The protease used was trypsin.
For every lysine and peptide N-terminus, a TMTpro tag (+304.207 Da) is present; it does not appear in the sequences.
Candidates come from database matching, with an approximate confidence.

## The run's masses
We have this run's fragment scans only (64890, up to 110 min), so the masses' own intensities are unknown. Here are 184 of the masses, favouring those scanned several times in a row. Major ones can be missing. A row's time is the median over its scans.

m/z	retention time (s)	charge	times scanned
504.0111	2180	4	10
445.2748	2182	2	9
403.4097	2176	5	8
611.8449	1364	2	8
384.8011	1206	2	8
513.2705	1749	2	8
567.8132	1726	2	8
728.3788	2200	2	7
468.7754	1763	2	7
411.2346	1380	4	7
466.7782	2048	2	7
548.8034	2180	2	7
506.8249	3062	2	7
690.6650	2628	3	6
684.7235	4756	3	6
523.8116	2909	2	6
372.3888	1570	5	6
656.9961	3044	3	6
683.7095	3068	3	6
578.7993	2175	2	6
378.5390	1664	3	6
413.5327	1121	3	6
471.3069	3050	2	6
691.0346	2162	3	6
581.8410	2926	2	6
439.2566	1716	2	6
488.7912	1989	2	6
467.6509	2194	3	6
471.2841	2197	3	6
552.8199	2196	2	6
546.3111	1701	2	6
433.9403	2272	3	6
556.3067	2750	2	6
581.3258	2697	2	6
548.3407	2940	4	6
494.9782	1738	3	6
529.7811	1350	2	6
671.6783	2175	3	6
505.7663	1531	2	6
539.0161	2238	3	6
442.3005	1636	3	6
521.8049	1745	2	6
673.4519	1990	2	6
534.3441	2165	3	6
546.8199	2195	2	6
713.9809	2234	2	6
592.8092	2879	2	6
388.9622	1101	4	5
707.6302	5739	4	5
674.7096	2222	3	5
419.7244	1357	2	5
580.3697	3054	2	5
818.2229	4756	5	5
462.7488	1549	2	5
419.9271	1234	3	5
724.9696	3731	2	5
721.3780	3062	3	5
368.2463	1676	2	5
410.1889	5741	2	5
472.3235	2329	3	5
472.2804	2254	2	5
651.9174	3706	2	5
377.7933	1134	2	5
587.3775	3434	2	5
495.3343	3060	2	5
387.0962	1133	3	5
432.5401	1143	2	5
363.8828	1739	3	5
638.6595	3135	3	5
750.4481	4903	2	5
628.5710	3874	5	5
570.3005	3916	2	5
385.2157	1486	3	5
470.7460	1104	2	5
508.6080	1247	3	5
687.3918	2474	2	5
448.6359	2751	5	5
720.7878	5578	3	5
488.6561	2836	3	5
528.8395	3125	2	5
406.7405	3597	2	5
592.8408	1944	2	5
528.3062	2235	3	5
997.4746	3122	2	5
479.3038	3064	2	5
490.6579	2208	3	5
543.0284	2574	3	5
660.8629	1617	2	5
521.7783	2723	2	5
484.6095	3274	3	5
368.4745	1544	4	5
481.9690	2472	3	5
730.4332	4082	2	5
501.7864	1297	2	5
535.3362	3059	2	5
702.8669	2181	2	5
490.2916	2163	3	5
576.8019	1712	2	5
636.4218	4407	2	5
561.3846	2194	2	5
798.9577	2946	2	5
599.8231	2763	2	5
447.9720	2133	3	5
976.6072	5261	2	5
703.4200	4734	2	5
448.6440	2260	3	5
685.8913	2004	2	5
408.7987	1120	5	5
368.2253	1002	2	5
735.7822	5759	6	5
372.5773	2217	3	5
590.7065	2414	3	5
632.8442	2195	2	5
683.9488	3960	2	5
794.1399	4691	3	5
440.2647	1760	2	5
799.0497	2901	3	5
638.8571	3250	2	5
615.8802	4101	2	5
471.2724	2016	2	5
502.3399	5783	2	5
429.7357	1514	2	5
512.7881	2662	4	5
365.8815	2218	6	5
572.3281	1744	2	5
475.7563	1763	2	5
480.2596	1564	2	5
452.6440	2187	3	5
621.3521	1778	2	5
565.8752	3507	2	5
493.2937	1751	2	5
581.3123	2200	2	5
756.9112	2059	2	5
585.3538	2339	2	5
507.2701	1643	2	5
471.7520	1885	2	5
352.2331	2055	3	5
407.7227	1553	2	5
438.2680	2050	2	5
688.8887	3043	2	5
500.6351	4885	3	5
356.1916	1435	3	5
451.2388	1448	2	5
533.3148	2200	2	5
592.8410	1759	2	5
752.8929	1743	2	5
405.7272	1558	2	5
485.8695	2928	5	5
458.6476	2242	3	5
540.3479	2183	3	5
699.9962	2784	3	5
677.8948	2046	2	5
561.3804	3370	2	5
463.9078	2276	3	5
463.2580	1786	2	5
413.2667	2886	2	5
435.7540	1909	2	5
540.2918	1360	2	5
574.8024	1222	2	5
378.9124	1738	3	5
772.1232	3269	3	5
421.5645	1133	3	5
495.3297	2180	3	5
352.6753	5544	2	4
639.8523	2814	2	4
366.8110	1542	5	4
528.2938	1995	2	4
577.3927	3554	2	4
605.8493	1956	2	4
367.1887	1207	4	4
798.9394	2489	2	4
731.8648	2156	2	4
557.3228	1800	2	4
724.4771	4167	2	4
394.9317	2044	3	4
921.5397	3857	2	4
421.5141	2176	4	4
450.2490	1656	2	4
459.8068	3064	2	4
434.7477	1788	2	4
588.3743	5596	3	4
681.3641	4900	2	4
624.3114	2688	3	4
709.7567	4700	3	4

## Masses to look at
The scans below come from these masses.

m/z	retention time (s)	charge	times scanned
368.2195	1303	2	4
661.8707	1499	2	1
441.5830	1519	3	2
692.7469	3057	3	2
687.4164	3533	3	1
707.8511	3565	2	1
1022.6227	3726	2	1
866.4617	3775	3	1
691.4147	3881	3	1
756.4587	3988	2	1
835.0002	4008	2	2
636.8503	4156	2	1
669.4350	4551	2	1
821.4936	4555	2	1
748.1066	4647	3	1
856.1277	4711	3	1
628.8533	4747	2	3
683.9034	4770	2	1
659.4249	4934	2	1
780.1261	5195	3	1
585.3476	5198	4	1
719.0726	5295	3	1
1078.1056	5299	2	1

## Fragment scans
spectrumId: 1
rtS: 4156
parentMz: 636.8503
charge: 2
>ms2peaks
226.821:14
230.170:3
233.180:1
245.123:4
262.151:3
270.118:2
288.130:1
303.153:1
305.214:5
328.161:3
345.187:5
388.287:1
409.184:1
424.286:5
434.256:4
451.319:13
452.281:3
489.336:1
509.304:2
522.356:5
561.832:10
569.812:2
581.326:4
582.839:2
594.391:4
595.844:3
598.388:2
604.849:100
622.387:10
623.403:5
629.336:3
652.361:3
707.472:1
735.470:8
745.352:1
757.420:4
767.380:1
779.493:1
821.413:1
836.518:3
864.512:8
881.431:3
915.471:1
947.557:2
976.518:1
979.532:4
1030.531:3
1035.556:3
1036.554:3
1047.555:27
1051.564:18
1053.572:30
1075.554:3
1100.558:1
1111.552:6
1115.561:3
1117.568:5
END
ID: FGLLEM(+15.99)SR
Reliability: 90%
Annotation:
245.123: y2-NH3
262.151: y2
305.214: intact tag
345.187: y3-CH4SO
409.184: y3
424.286: a1
452.281: b1
509.304: b2
594.391: a3
604.849: precursor-CH4SO 2+
622.387: b3
707.472: a4
735.470: b4
757.420: y7-CH4SO
821.413: y7
836.518: a5
864.512: b5

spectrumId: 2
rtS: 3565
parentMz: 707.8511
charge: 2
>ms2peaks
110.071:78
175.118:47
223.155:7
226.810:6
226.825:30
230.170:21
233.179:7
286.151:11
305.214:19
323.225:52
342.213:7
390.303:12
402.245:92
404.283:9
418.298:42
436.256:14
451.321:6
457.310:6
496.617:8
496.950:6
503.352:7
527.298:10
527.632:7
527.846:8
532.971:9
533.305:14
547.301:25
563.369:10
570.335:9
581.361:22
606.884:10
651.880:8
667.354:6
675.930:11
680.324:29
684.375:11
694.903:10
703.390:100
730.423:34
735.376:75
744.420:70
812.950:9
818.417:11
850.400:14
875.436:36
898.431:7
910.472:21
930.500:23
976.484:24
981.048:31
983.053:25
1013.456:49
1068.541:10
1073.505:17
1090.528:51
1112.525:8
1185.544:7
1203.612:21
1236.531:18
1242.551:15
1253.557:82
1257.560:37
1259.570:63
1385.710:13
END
ID: MEDAFDVQR
Reliability: 99%
Annotation:
175.118: y1
286.151: y2-NH3
305.214: intact tag
402.245: y3
436.256: b1
680.324: b3
735.376: y6
850.400: y7
898.431: b5
1013.456: b6
1112.525: b7

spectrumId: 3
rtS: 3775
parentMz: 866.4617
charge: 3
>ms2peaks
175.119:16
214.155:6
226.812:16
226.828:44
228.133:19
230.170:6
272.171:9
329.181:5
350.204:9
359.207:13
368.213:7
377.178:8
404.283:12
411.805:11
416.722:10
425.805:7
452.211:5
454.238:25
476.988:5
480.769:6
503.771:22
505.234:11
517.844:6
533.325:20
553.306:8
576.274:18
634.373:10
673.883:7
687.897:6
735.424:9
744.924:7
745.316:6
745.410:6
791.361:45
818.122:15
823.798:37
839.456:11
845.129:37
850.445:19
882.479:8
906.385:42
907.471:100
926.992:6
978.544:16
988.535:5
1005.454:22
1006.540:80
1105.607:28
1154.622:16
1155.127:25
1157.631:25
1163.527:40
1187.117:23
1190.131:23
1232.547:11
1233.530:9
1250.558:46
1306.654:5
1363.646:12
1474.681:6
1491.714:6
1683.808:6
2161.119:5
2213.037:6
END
ID: KLM(+15.99)TEFNYNSVM(+15.99)QVPR
Reliability: 90%
Annotation:
175.119: y1
272.171: y2
416.722: y7 2+
425.805: b2 2+
687.897: b6 2+
744.924: b7 2+
745.410: y6
845.129: precursor-CH4SO 3+
882.479: y8-CH4SO
926.992: b10 2+
1306.654: y11-CH4SO
Likely interfering peptide: VETTDGVVQLSGTVDSQAQSDR, charge 3, m/z 866.10; its peaks: y3 377.178, y4 505.234, b2 533.325, y5 576.274, b3 634.373, b4 735.424, y7 791.361, b5 850.445, b6 907.471, b7 1006.540, b8 1105.607, y11 1163.527, y12 1250.558, y13 1363.646, y14 1491.714

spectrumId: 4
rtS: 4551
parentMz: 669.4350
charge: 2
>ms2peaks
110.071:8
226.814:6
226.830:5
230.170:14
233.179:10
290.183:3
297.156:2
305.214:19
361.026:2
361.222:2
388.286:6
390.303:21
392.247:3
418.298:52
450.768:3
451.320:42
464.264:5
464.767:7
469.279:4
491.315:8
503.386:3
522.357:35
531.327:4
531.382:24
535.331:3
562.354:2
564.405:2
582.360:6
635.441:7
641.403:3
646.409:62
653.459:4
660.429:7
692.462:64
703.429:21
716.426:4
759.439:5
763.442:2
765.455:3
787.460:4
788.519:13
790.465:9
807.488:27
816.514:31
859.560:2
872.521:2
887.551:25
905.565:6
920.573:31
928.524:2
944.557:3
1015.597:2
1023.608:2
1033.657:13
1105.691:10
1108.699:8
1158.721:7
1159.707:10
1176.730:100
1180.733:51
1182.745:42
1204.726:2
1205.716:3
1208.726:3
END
ID: LLDGLAK
Reliability: 98%
Annotation:
305.214: intact tag
390.303: a1
418.298: b1
451.320: y1
503.386: a2
522.357: y2
531.382: b2
635.441: y3
646.409: b3
660.429: precursor-H2O 2+
692.462: y4
703.429: b4
788.519: a5
790.465: y5-NH3
807.488: y5
816.514: b5
859.560: a6
887.551: b6
920.573: y6

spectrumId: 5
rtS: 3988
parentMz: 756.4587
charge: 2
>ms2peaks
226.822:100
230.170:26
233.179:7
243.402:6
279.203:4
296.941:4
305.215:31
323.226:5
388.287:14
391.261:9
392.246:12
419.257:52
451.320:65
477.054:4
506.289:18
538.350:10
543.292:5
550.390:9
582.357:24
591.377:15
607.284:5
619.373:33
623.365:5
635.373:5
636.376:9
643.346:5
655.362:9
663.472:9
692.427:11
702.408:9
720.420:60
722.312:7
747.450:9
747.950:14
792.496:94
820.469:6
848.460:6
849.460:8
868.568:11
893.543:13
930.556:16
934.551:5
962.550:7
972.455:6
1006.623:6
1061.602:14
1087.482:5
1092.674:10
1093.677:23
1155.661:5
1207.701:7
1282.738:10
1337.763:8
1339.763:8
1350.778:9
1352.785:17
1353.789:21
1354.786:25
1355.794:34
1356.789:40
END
ID: SNLTPLMK
Reliability: 99%
Annotation:
305.215: intact tag
392.246: b1
451.320: y1
506.289: b2
582.357: y2
591.377: a3
619.373: b3
692.427: a4
702.408: b4-H2O
720.420: b4
747.450: precursor-H2O 2+
747.950: precursor-NH3 2+
792.496: y4
893.543: y5
930.556: b6
1006.623: y6
1061.602: b7

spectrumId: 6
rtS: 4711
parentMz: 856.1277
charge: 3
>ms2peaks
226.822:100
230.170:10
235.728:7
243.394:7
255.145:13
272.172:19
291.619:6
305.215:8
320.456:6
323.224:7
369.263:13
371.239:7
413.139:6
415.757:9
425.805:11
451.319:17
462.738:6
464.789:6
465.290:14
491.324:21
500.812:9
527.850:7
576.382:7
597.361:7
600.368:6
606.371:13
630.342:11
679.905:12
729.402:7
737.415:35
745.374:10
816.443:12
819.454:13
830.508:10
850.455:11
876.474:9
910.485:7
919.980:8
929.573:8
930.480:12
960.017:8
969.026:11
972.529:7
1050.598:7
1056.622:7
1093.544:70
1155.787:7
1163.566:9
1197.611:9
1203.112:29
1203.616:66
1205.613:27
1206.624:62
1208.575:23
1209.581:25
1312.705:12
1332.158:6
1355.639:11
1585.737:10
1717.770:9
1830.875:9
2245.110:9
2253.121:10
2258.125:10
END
ID: KLMTEFN(+0.98)YNSVMQVPR
Reliability: 99%
Annotation:
255.145: y2-NH3
272.172: y2
305.215: intact tag
369.263: b1 2+
371.239: y3
425.805: b2 2+
491.324: b3 2+
597.361: b5-H2O 2+
606.371: b5 2+
630.342: y5
679.905: b6 2+
729.402: y6
737.415: b7 2+
816.443: y7
850.455: precursor-NH3 3+
910.485: b10-H2O 2+
930.480: y8
960.017: b11-H2O 2+
969.026: b11 2+
1093.544: y9
1208.575: y10
1209.581: y10 isotope
1355.639: y11
1585.737: y13

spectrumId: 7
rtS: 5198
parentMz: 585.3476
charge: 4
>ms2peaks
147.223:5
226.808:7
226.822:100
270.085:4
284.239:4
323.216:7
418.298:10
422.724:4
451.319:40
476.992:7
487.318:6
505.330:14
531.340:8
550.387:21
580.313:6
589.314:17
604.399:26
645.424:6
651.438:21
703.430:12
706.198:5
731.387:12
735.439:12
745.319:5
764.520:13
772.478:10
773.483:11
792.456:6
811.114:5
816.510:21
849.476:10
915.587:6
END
ID: ISVMGGEQAANVLLTVK
Reliability: 99%
Annotation:
418.298: b1
451.319: y1
487.318: b2-H2O
505.330: b2
550.387: y2
604.399: b3
651.438: y3
735.439: b4
764.520: y4
792.456: b5
849.476: b6

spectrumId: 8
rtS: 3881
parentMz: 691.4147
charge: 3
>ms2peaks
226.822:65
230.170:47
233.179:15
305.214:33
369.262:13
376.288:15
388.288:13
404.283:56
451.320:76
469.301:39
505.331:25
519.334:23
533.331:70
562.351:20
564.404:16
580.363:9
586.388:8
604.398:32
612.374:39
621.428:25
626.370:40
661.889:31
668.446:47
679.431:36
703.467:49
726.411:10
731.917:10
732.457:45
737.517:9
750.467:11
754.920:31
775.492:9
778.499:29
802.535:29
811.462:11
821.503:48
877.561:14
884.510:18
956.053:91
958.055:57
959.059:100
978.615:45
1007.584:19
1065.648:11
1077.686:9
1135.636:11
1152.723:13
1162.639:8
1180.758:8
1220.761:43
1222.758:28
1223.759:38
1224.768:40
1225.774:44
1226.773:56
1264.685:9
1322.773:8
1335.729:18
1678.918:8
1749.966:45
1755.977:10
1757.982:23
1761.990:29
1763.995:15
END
ID: KAEQWAT(+27.99)GLK
Reliability: 90%
Annotation:
305.214: intact tag
369.262: b1 2+
451.320: y1
469.301: b3 2+
533.331: b4 2+
564.404: y2
604.398: y3-NH3
621.428: y3
626.370: b5 2+
661.889: b6 2+
726.411: b7 2+
732.457: y4-H2O
737.517: b1
750.467: y4
754.920: b8 2+
811.462: b9 2+
821.503: y5
1007.584: y6
1065.648: b4
1135.636: y7
1264.685: y8
1322.773: b6
1335.729: y9

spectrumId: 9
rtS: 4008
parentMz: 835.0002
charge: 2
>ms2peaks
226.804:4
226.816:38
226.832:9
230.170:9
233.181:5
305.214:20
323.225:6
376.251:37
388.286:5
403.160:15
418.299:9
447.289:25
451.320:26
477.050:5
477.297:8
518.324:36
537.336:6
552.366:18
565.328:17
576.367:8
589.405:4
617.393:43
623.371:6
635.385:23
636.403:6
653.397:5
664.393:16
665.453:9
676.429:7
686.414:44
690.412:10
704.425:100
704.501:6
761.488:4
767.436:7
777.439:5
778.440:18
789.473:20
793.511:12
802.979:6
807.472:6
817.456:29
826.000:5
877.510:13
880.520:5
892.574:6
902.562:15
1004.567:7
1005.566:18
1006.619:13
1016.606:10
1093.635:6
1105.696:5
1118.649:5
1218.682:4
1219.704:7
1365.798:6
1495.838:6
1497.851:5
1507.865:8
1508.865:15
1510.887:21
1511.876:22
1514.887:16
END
ID: TAQLALMQGK
Reliability: 60%
Competing matches: something else 40%
Annotation:
305.214: intact tag
451.320: y1
477.297: b2
636.403: y3
767.436: y4
789.473: b5
826.000: precursor-H2O 2+
880.520: y5
902.562: b6
1218.682: b9

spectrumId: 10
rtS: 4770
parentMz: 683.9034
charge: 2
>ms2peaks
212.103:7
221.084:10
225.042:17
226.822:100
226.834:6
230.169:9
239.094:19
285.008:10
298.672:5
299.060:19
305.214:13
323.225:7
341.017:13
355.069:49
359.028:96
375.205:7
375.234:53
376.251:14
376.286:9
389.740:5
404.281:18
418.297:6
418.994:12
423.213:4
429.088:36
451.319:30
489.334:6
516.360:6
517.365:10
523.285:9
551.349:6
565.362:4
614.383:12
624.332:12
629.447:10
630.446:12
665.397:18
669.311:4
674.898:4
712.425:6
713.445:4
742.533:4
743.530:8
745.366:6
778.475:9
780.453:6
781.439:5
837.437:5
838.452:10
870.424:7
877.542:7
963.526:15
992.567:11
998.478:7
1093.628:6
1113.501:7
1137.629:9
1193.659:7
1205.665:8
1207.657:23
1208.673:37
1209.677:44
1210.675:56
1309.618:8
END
ID: VFNIVDTVR
Reliability: 99%
Annotation:
305.214: intact tag
375.234: y3
376.286: a1
404.281: b1
551.349: b2
665.397: b3
674.898: precursor-H2O 2+
778.475: b4
877.542: b5
963.526: y8
992.567: b6
1093.628: b7
Likely interfering peptide: LVILPVDQGFEHGPAR, charge 3, m/z 684.72; its peaks: b2 517.365, b3 630.446, b4 743.530, y8 870.424, y9 998.478, y10 1113.501, y12 1309.618

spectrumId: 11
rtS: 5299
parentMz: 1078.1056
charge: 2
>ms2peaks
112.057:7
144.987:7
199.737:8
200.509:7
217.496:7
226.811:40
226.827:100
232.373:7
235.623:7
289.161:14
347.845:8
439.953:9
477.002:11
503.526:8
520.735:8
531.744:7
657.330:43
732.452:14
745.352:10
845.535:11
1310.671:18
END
ID: NVLTIPLSALGDPVGDNR
Reliability: 60%
Competing matches: something else 40%
Annotation:
289.161: y2
657.330: y6
732.452: b4
845.535: b5
1310.671: y13

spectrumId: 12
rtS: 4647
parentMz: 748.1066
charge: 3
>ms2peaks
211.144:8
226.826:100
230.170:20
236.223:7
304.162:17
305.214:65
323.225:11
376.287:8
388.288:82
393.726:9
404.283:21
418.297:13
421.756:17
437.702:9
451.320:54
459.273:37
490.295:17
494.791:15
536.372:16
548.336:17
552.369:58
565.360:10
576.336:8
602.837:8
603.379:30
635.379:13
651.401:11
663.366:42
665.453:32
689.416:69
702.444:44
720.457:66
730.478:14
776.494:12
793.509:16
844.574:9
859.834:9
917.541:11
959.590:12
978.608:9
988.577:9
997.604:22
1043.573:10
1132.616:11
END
ID: NAIVTGGASGIGFQITK
Reliability: 99%
Annotation:
305.214: intact tag
451.320: y1
490.295: b2
552.369: y2
603.379: b3
665.453: y3
702.444: b4
793.509: y4
917.541: b7
988.577: b8
997.604: y6

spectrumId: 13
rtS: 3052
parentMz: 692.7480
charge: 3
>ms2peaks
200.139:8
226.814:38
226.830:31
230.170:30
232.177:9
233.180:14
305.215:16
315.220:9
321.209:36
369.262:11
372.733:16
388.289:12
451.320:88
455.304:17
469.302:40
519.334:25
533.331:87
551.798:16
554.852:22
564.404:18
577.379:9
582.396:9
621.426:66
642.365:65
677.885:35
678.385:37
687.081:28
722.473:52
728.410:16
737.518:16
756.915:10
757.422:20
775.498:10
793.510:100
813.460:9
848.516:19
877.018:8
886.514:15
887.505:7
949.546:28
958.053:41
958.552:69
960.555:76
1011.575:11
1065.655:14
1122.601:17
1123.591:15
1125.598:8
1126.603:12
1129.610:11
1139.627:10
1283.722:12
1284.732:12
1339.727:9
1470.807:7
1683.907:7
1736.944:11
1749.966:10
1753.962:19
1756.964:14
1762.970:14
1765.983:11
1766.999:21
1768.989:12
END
Against scan 8, this peptide measures about 4.00 Da heavier. Recurring here: that scan's b1, b1 2+, b3 2+, b4, b4 2+, y1, y2 and y3. Moved by the same mass, divided by the ion's charge: scan 8's b7 2+ to 728.410, b8 2+ to 756.915, b9 2+ to 813.460, y6 to 1011.575, y9 to 1339.727.
ID: KAEQW(+31.99)ATGLK
Reliability: 90%
Annotation:
305.215: intact tag
369.262: b1 2+
451.320: y1
469.302: b3 2+
533.331: b4 2+
564.404: y2
621.426: y3
642.365: b5 2+
677.885: b6 2+
678.385: b6 2+ isotope
722.473: y4
728.410: b7 2+
737.518: b1
756.915: b8 2+
775.498: y5-H2O
793.510: y5
813.460: b9 2+
1011.575: y6
1065.655: b4
1283.722: b5
1284.732: b5 isotope
1339.727: y9

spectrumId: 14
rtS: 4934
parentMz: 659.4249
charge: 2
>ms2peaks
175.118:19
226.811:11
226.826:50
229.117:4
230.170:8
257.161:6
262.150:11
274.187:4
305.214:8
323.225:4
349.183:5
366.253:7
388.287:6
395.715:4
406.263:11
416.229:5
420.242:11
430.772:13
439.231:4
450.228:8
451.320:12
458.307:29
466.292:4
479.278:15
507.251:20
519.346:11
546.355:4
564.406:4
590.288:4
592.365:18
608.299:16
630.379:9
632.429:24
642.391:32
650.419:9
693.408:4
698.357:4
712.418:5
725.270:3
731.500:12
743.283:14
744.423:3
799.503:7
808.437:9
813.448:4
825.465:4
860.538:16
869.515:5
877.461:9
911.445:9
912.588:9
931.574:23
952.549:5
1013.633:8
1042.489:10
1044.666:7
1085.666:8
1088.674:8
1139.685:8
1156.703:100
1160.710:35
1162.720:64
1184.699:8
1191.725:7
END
ID: TLIVEAIVR
Reliability: 99%
Annotation:
175.118: y1
257.161: y2-NH3
274.187: y2
305.214: intact tag
406.263: b1
458.307: y4
519.346: b2
632.429: b3
650.419: precursor-H2O 2+
731.500: b4
799.503: y7
860.538: b5
912.588: y8
931.574: b6
1044.666: b7
Likely interfering peptide: DPLNSMM(+15.99)NIPAVLSR, charge 3, m/z 660.02; its peaks: y2 262.150, b3 630.379, y6 642.391, b4 744.423, y8 869.515

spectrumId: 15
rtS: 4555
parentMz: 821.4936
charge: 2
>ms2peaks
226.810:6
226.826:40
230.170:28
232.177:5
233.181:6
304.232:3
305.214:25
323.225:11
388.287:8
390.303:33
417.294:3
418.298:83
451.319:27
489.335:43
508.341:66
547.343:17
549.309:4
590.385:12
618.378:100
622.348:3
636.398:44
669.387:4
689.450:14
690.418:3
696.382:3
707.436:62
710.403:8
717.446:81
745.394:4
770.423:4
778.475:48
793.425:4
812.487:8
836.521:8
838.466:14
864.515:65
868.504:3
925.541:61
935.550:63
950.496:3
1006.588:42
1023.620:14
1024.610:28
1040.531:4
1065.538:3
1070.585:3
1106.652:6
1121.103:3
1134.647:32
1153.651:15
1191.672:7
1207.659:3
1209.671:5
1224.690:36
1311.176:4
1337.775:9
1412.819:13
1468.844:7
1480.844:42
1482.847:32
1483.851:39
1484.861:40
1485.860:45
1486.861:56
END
ID: LAEVFAAQGK
Reliability: 99%
Annotation:
305.214: intact tag
390.303: a1
418.298: b1
451.319: y1
489.335: b2
508.341: y2
590.385: a3
618.378: b3
636.398: y3
689.450: a4
707.436: y4
717.446: b4
778.475: y5
812.487: precursor-H2O 2+
836.521: a5
864.515: b5
925.541: y6
935.550: b6
1006.588: b7
1024.610: y7
1106.652: a8
1134.647: b8
1153.651: y8
1191.672: b9
1207.659: y9-NH3
1224.690: y9

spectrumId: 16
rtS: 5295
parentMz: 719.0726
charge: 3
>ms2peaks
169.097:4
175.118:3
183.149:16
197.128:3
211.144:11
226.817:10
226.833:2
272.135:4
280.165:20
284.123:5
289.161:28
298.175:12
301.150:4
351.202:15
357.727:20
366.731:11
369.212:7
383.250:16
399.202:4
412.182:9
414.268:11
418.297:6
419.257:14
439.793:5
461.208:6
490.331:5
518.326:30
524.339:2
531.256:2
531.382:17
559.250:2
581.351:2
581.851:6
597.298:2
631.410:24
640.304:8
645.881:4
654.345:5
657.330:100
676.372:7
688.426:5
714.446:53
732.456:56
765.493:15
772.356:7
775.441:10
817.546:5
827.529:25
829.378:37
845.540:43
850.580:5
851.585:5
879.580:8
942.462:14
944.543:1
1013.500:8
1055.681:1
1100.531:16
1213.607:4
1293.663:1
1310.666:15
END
ID: NVLTIPLSALGDPVGDNR
Reliability: 99%
Annotation:
175.118: y1
183.149: int(IP-CO)
197.128: int(PV)
211.144: int(IP)
272.135: y2-NH3
280.165: int(PLS-H2O)
289.161: y2
298.175: int(PLS)
369.212: int(PLSA)
419.257: b1
461.208: y4
490.331: a2
518.326: b2
631.410: b3
640.304: y6-NH3
657.330: y6
714.446: b4-H2O
732.456: b4
772.356: y7
817.546: a5
827.529: b5-H2O
829.378: y8
845.540: b5
942.462: y9
1013.500: y10
1055.681: b7
1100.531: y11
1213.607: y12
1310.666: y13

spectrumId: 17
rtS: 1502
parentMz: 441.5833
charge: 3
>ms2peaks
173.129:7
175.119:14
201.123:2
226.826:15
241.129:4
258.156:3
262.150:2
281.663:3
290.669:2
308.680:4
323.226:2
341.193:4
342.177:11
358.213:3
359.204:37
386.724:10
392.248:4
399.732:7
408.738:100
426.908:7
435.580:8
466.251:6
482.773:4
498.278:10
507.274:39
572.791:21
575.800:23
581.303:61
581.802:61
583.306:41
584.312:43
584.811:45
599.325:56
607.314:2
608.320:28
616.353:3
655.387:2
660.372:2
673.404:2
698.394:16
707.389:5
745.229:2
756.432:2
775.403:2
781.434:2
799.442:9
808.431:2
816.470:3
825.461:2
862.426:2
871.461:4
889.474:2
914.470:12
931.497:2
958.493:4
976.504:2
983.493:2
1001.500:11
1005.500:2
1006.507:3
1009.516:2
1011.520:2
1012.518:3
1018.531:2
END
ID: SDTVTRPSR
Reliability: 99%
Annotation:
173.129: int(TV-CO)
175.119: y1
201.123: int(TV)
258.156: y4 2+
262.150: y2
308.680: y5 2+
341.193: y3-H2O
342.177: y3-NH3
358.213: y6 2+
359.204: y3
392.248: b1
399.732: y7-H2O 2+
408.738: y7 2+
435.580: precursor-H2O 3+
466.251: y8 2+
482.773: b6 2+
498.278: y4-NH3
507.274: b2
599.325: y5-NH3
608.320: b3
616.353: y5
698.394: y6-NH3
707.389: b4
799.442: y7-NH3
808.431: b5
816.470: y7
914.470: y8-NH3
931.497: y8

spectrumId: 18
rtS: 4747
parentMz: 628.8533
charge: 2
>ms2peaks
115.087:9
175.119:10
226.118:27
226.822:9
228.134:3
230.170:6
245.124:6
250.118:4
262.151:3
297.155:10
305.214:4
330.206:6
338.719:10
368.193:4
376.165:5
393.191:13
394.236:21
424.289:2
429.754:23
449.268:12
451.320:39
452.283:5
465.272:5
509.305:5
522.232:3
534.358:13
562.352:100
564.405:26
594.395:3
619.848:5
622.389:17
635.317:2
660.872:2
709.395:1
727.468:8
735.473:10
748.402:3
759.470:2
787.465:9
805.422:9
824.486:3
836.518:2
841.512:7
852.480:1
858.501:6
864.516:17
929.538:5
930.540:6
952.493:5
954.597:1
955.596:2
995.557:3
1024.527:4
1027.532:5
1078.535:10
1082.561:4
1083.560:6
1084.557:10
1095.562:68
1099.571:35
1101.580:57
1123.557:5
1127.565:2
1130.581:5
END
Against scan 1, this peptide measures about 15.99 Da lighter. The peaks in common include that scan's b1, b2, b3, b4, b5 and y2. Shifted by that mass: that scan's y3 to 393.191, y7 to 805.422.
ID: FGLLEMSR
Reliability: 99%
Annotation:
175.119: y1
245.124: y2-NH3
262.151: y2
305.214: intact tag
376.165: y3-NH3
393.191: y3
424.289: a1
452.283: b1
509.305: b2
522.232: y4
594.395: a3
619.848: precursor-H2O 2+
622.389: b3
635.317: y5
735.473: b4
748.402: y6
805.422: y7
836.518: a5
864.516: b5
995.557: b6
Likely interfering peptide: SGLPQAALNYIK, charge 3, m/z 628.38; its peaks: b2 449.268, y1 451.320, b3 562.352, y2 564.405, y3 727.468, b5 787.465, y4 841.512, b6 858.501, b7 929.538, y5 954.597

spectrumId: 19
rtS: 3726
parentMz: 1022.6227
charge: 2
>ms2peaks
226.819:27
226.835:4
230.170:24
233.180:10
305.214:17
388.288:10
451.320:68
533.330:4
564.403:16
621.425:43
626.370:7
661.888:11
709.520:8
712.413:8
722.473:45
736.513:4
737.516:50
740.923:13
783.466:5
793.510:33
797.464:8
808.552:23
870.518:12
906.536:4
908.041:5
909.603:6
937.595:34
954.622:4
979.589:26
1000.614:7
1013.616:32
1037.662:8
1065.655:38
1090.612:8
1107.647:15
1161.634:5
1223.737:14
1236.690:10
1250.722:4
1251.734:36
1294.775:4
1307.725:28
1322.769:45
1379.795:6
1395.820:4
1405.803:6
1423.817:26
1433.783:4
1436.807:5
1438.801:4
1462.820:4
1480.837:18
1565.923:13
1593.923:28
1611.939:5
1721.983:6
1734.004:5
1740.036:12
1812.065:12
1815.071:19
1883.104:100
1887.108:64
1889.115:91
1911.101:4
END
Compared with scan 8, this peptide measures about 27.99 Da lighter. Recurring here: scan 8's b1, b4, b5 2+, b6, b6 2+, y1, y2 and y3. Shifted by that mass, divided by the ion's charge: that scan's b7 2+ to 712.413, b8 2+ to 740.923, b9 2+ to 797.464, y4 to 722.473, y5 to 793.510.
ID: KAEQWATGLK
Reliability: 99%
Annotation:
305.214: intact tag
451.320: y1
564.403: y2
621.425: y3
626.370: b5 2+
661.888: b6 2+
709.520: a1
712.413: b7 2+
722.473: y4
737.516: b1
740.923: b8 2+
793.510: y5
797.464: b9 2+
808.552: b2
909.603: a3
937.595: b3
979.589: y6
1013.616: precursor-H2O 2+
1037.662: a4
1065.655: b4
1090.612: y7-NH3
1107.647: y7
1223.737: a5
1236.690: y8
1251.734: b5
1294.775: a6
1307.725: y9
1322.769: b6
1395.820: a7
1405.803: b7-H2O
1423.817: b7
1462.820: b8-H2O
1480.837: b8
1565.923: a9
1593.923: b9

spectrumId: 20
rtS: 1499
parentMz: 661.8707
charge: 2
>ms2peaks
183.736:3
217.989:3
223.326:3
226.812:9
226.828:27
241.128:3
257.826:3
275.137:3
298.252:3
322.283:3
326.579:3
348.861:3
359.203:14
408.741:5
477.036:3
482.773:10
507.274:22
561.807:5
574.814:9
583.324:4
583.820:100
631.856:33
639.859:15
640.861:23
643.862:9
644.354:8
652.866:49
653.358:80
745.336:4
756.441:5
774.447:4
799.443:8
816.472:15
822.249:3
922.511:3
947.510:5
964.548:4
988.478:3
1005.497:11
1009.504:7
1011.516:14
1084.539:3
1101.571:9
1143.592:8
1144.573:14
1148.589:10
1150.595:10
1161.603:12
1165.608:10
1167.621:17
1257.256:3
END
The same neutral mass as scan 17, in a different charge state and at about the same time. Shared peaks include scan 17's b2, b6 2+, y3, y7 and y7 2+.
ID: SDTVTRPSR
Reliability: 75%
Competing matches: something else 25%
Annotation:
359.203: y3
408.741: y7 2+
482.773: b6 2+
507.274: b2
574.814: b8 2+
652.866: precursor-H2O 2+
653.358: precursor-NH3 2+
799.443: y7-NH3
816.472: y7
947.510: b6-NH3
964.548: b6

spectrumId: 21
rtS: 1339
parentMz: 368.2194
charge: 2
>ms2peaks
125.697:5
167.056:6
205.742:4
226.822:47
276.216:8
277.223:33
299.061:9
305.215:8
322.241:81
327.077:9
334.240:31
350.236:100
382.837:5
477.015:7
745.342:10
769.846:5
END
ID: not identified

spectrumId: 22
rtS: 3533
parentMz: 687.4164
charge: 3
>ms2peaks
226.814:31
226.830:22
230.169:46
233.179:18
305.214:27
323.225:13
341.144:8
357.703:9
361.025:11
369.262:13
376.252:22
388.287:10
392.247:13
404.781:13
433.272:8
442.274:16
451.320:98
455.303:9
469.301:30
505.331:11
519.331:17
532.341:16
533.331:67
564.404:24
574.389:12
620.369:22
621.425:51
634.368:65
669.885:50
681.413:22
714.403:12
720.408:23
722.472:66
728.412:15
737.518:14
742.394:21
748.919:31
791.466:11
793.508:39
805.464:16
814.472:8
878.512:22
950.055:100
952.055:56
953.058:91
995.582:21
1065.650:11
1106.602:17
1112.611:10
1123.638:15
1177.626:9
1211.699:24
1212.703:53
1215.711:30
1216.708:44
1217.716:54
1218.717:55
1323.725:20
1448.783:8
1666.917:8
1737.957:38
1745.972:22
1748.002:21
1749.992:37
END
Relative to scan 19, the neutral mass is about 16.00 Da heavier. Shared peaks include that scan's b1, b4, y1, y2, y3, y4 and y5. Shifted by that mass, divided by the ion's charge: that scan's b5 2+ to 634.368, b6 2+ to 669.885, b7 2+ to 720.408, b8 2+ to 748.919, b9 2+ to 805.464.
ID: KAEQW(+15.99)ATGLK
Reliability: 90%
Annotation:
305.214: intact tag
369.262: b1 2+
404.781: b2 2+
451.320: y1
469.301: b3 2+
533.331: b4 2+
564.404: y2
621.425: y3
634.368: b5 2+
669.885: b6 2+
681.413: precursor-H2O 3+
720.408: b7 2+
722.472: y4
737.518: b1
748.919: b8 2+
793.508: y5
805.464: b9 2+
995.582: y6
1065.650: b4
1106.602: y7-NH3
1123.638: y7
1323.725: y9

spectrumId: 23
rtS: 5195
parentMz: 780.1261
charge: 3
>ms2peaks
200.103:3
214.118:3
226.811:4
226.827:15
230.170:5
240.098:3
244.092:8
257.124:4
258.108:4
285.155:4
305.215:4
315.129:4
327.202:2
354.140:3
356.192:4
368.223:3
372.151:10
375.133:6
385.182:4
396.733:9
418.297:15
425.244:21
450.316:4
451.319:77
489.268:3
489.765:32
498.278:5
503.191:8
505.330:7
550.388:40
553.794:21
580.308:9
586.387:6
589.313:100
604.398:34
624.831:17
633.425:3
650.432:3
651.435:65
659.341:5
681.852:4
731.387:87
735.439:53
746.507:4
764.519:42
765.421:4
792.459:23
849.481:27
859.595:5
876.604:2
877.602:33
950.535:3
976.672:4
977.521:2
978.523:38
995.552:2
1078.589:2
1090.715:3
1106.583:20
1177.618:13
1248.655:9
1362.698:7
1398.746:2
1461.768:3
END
Same neutral mass as scan 7, at another charge and at about the same time. Recurring here: scan 7's b3, b4, b5, b6, y1, y2, y3 and y4.
ID: ISVMGGEQAANVLLTVK
Reliability: 99%
Annotation:
200.103: int(QA)
214.118: int(NV)
240.098: int(EQ-H2O)
244.092: int(GGE)
257.124: int(AAN)
258.108: int(EQ)
285.155: int(ANV)
305.215: intact tag
315.129: int(GEQ)
327.202: int(NVL)
356.192: int(AANV)
372.151: int(GGEQ)
375.133: int(MGGE)
385.182: int(QAAN)
418.297: b1
451.319: y1
505.330: b2
550.388: y2
586.387: b3-H2O
604.398: b3
633.425: y3-H2O
651.435: y3
735.439: b4
746.507: y4-H2O
764.519: y4
792.459: b5
849.481: b6
859.595: y5-H2O
877.602: y5
950.535: a7
976.672: y6
978.523: b7
1078.589: a8
1090.715: y7
1106.583: b8
1177.618: b9
1248.655: b10
1362.698: b11
1461.768: b12

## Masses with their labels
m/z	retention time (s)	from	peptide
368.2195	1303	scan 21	unknown
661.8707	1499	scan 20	SDTVTRPSR (uncertain)
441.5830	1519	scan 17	SDTVTRPSR
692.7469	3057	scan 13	KAEQW(+31.99)ATGLK
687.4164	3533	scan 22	KAEQW(+15.99)ATGLK
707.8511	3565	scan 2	MEDAFDVQR
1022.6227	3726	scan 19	KAEQWATGLK
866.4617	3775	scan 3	KLM(+15.99)TEFNYNSVM(+15.99)QVPR
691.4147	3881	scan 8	KAEQWAT(+27.99)GLK
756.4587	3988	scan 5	SNLTPLMK
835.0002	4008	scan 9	TAQLALMQGK (uncertain)
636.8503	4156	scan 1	FGLLEM(+15.99)SR
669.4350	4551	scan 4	LLDGLAK
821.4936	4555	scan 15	LAEVFAAQGK
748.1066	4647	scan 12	NAIVTGGASGIGFQITK
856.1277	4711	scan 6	KLMTEFN(+0.98)YNSVMQVPR
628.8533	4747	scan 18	FGLLEMSR
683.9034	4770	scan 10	VFNIVDTVR
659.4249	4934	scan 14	TLIVEAIVR
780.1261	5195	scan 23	ISVMGGEQAANVLLTVK
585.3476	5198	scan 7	ISVMGGEQAANVLLTVK
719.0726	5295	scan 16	NVLTIPLSALGDPVGDNR
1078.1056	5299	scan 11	NVLTIPLSALGDPVGDNR (uncertain)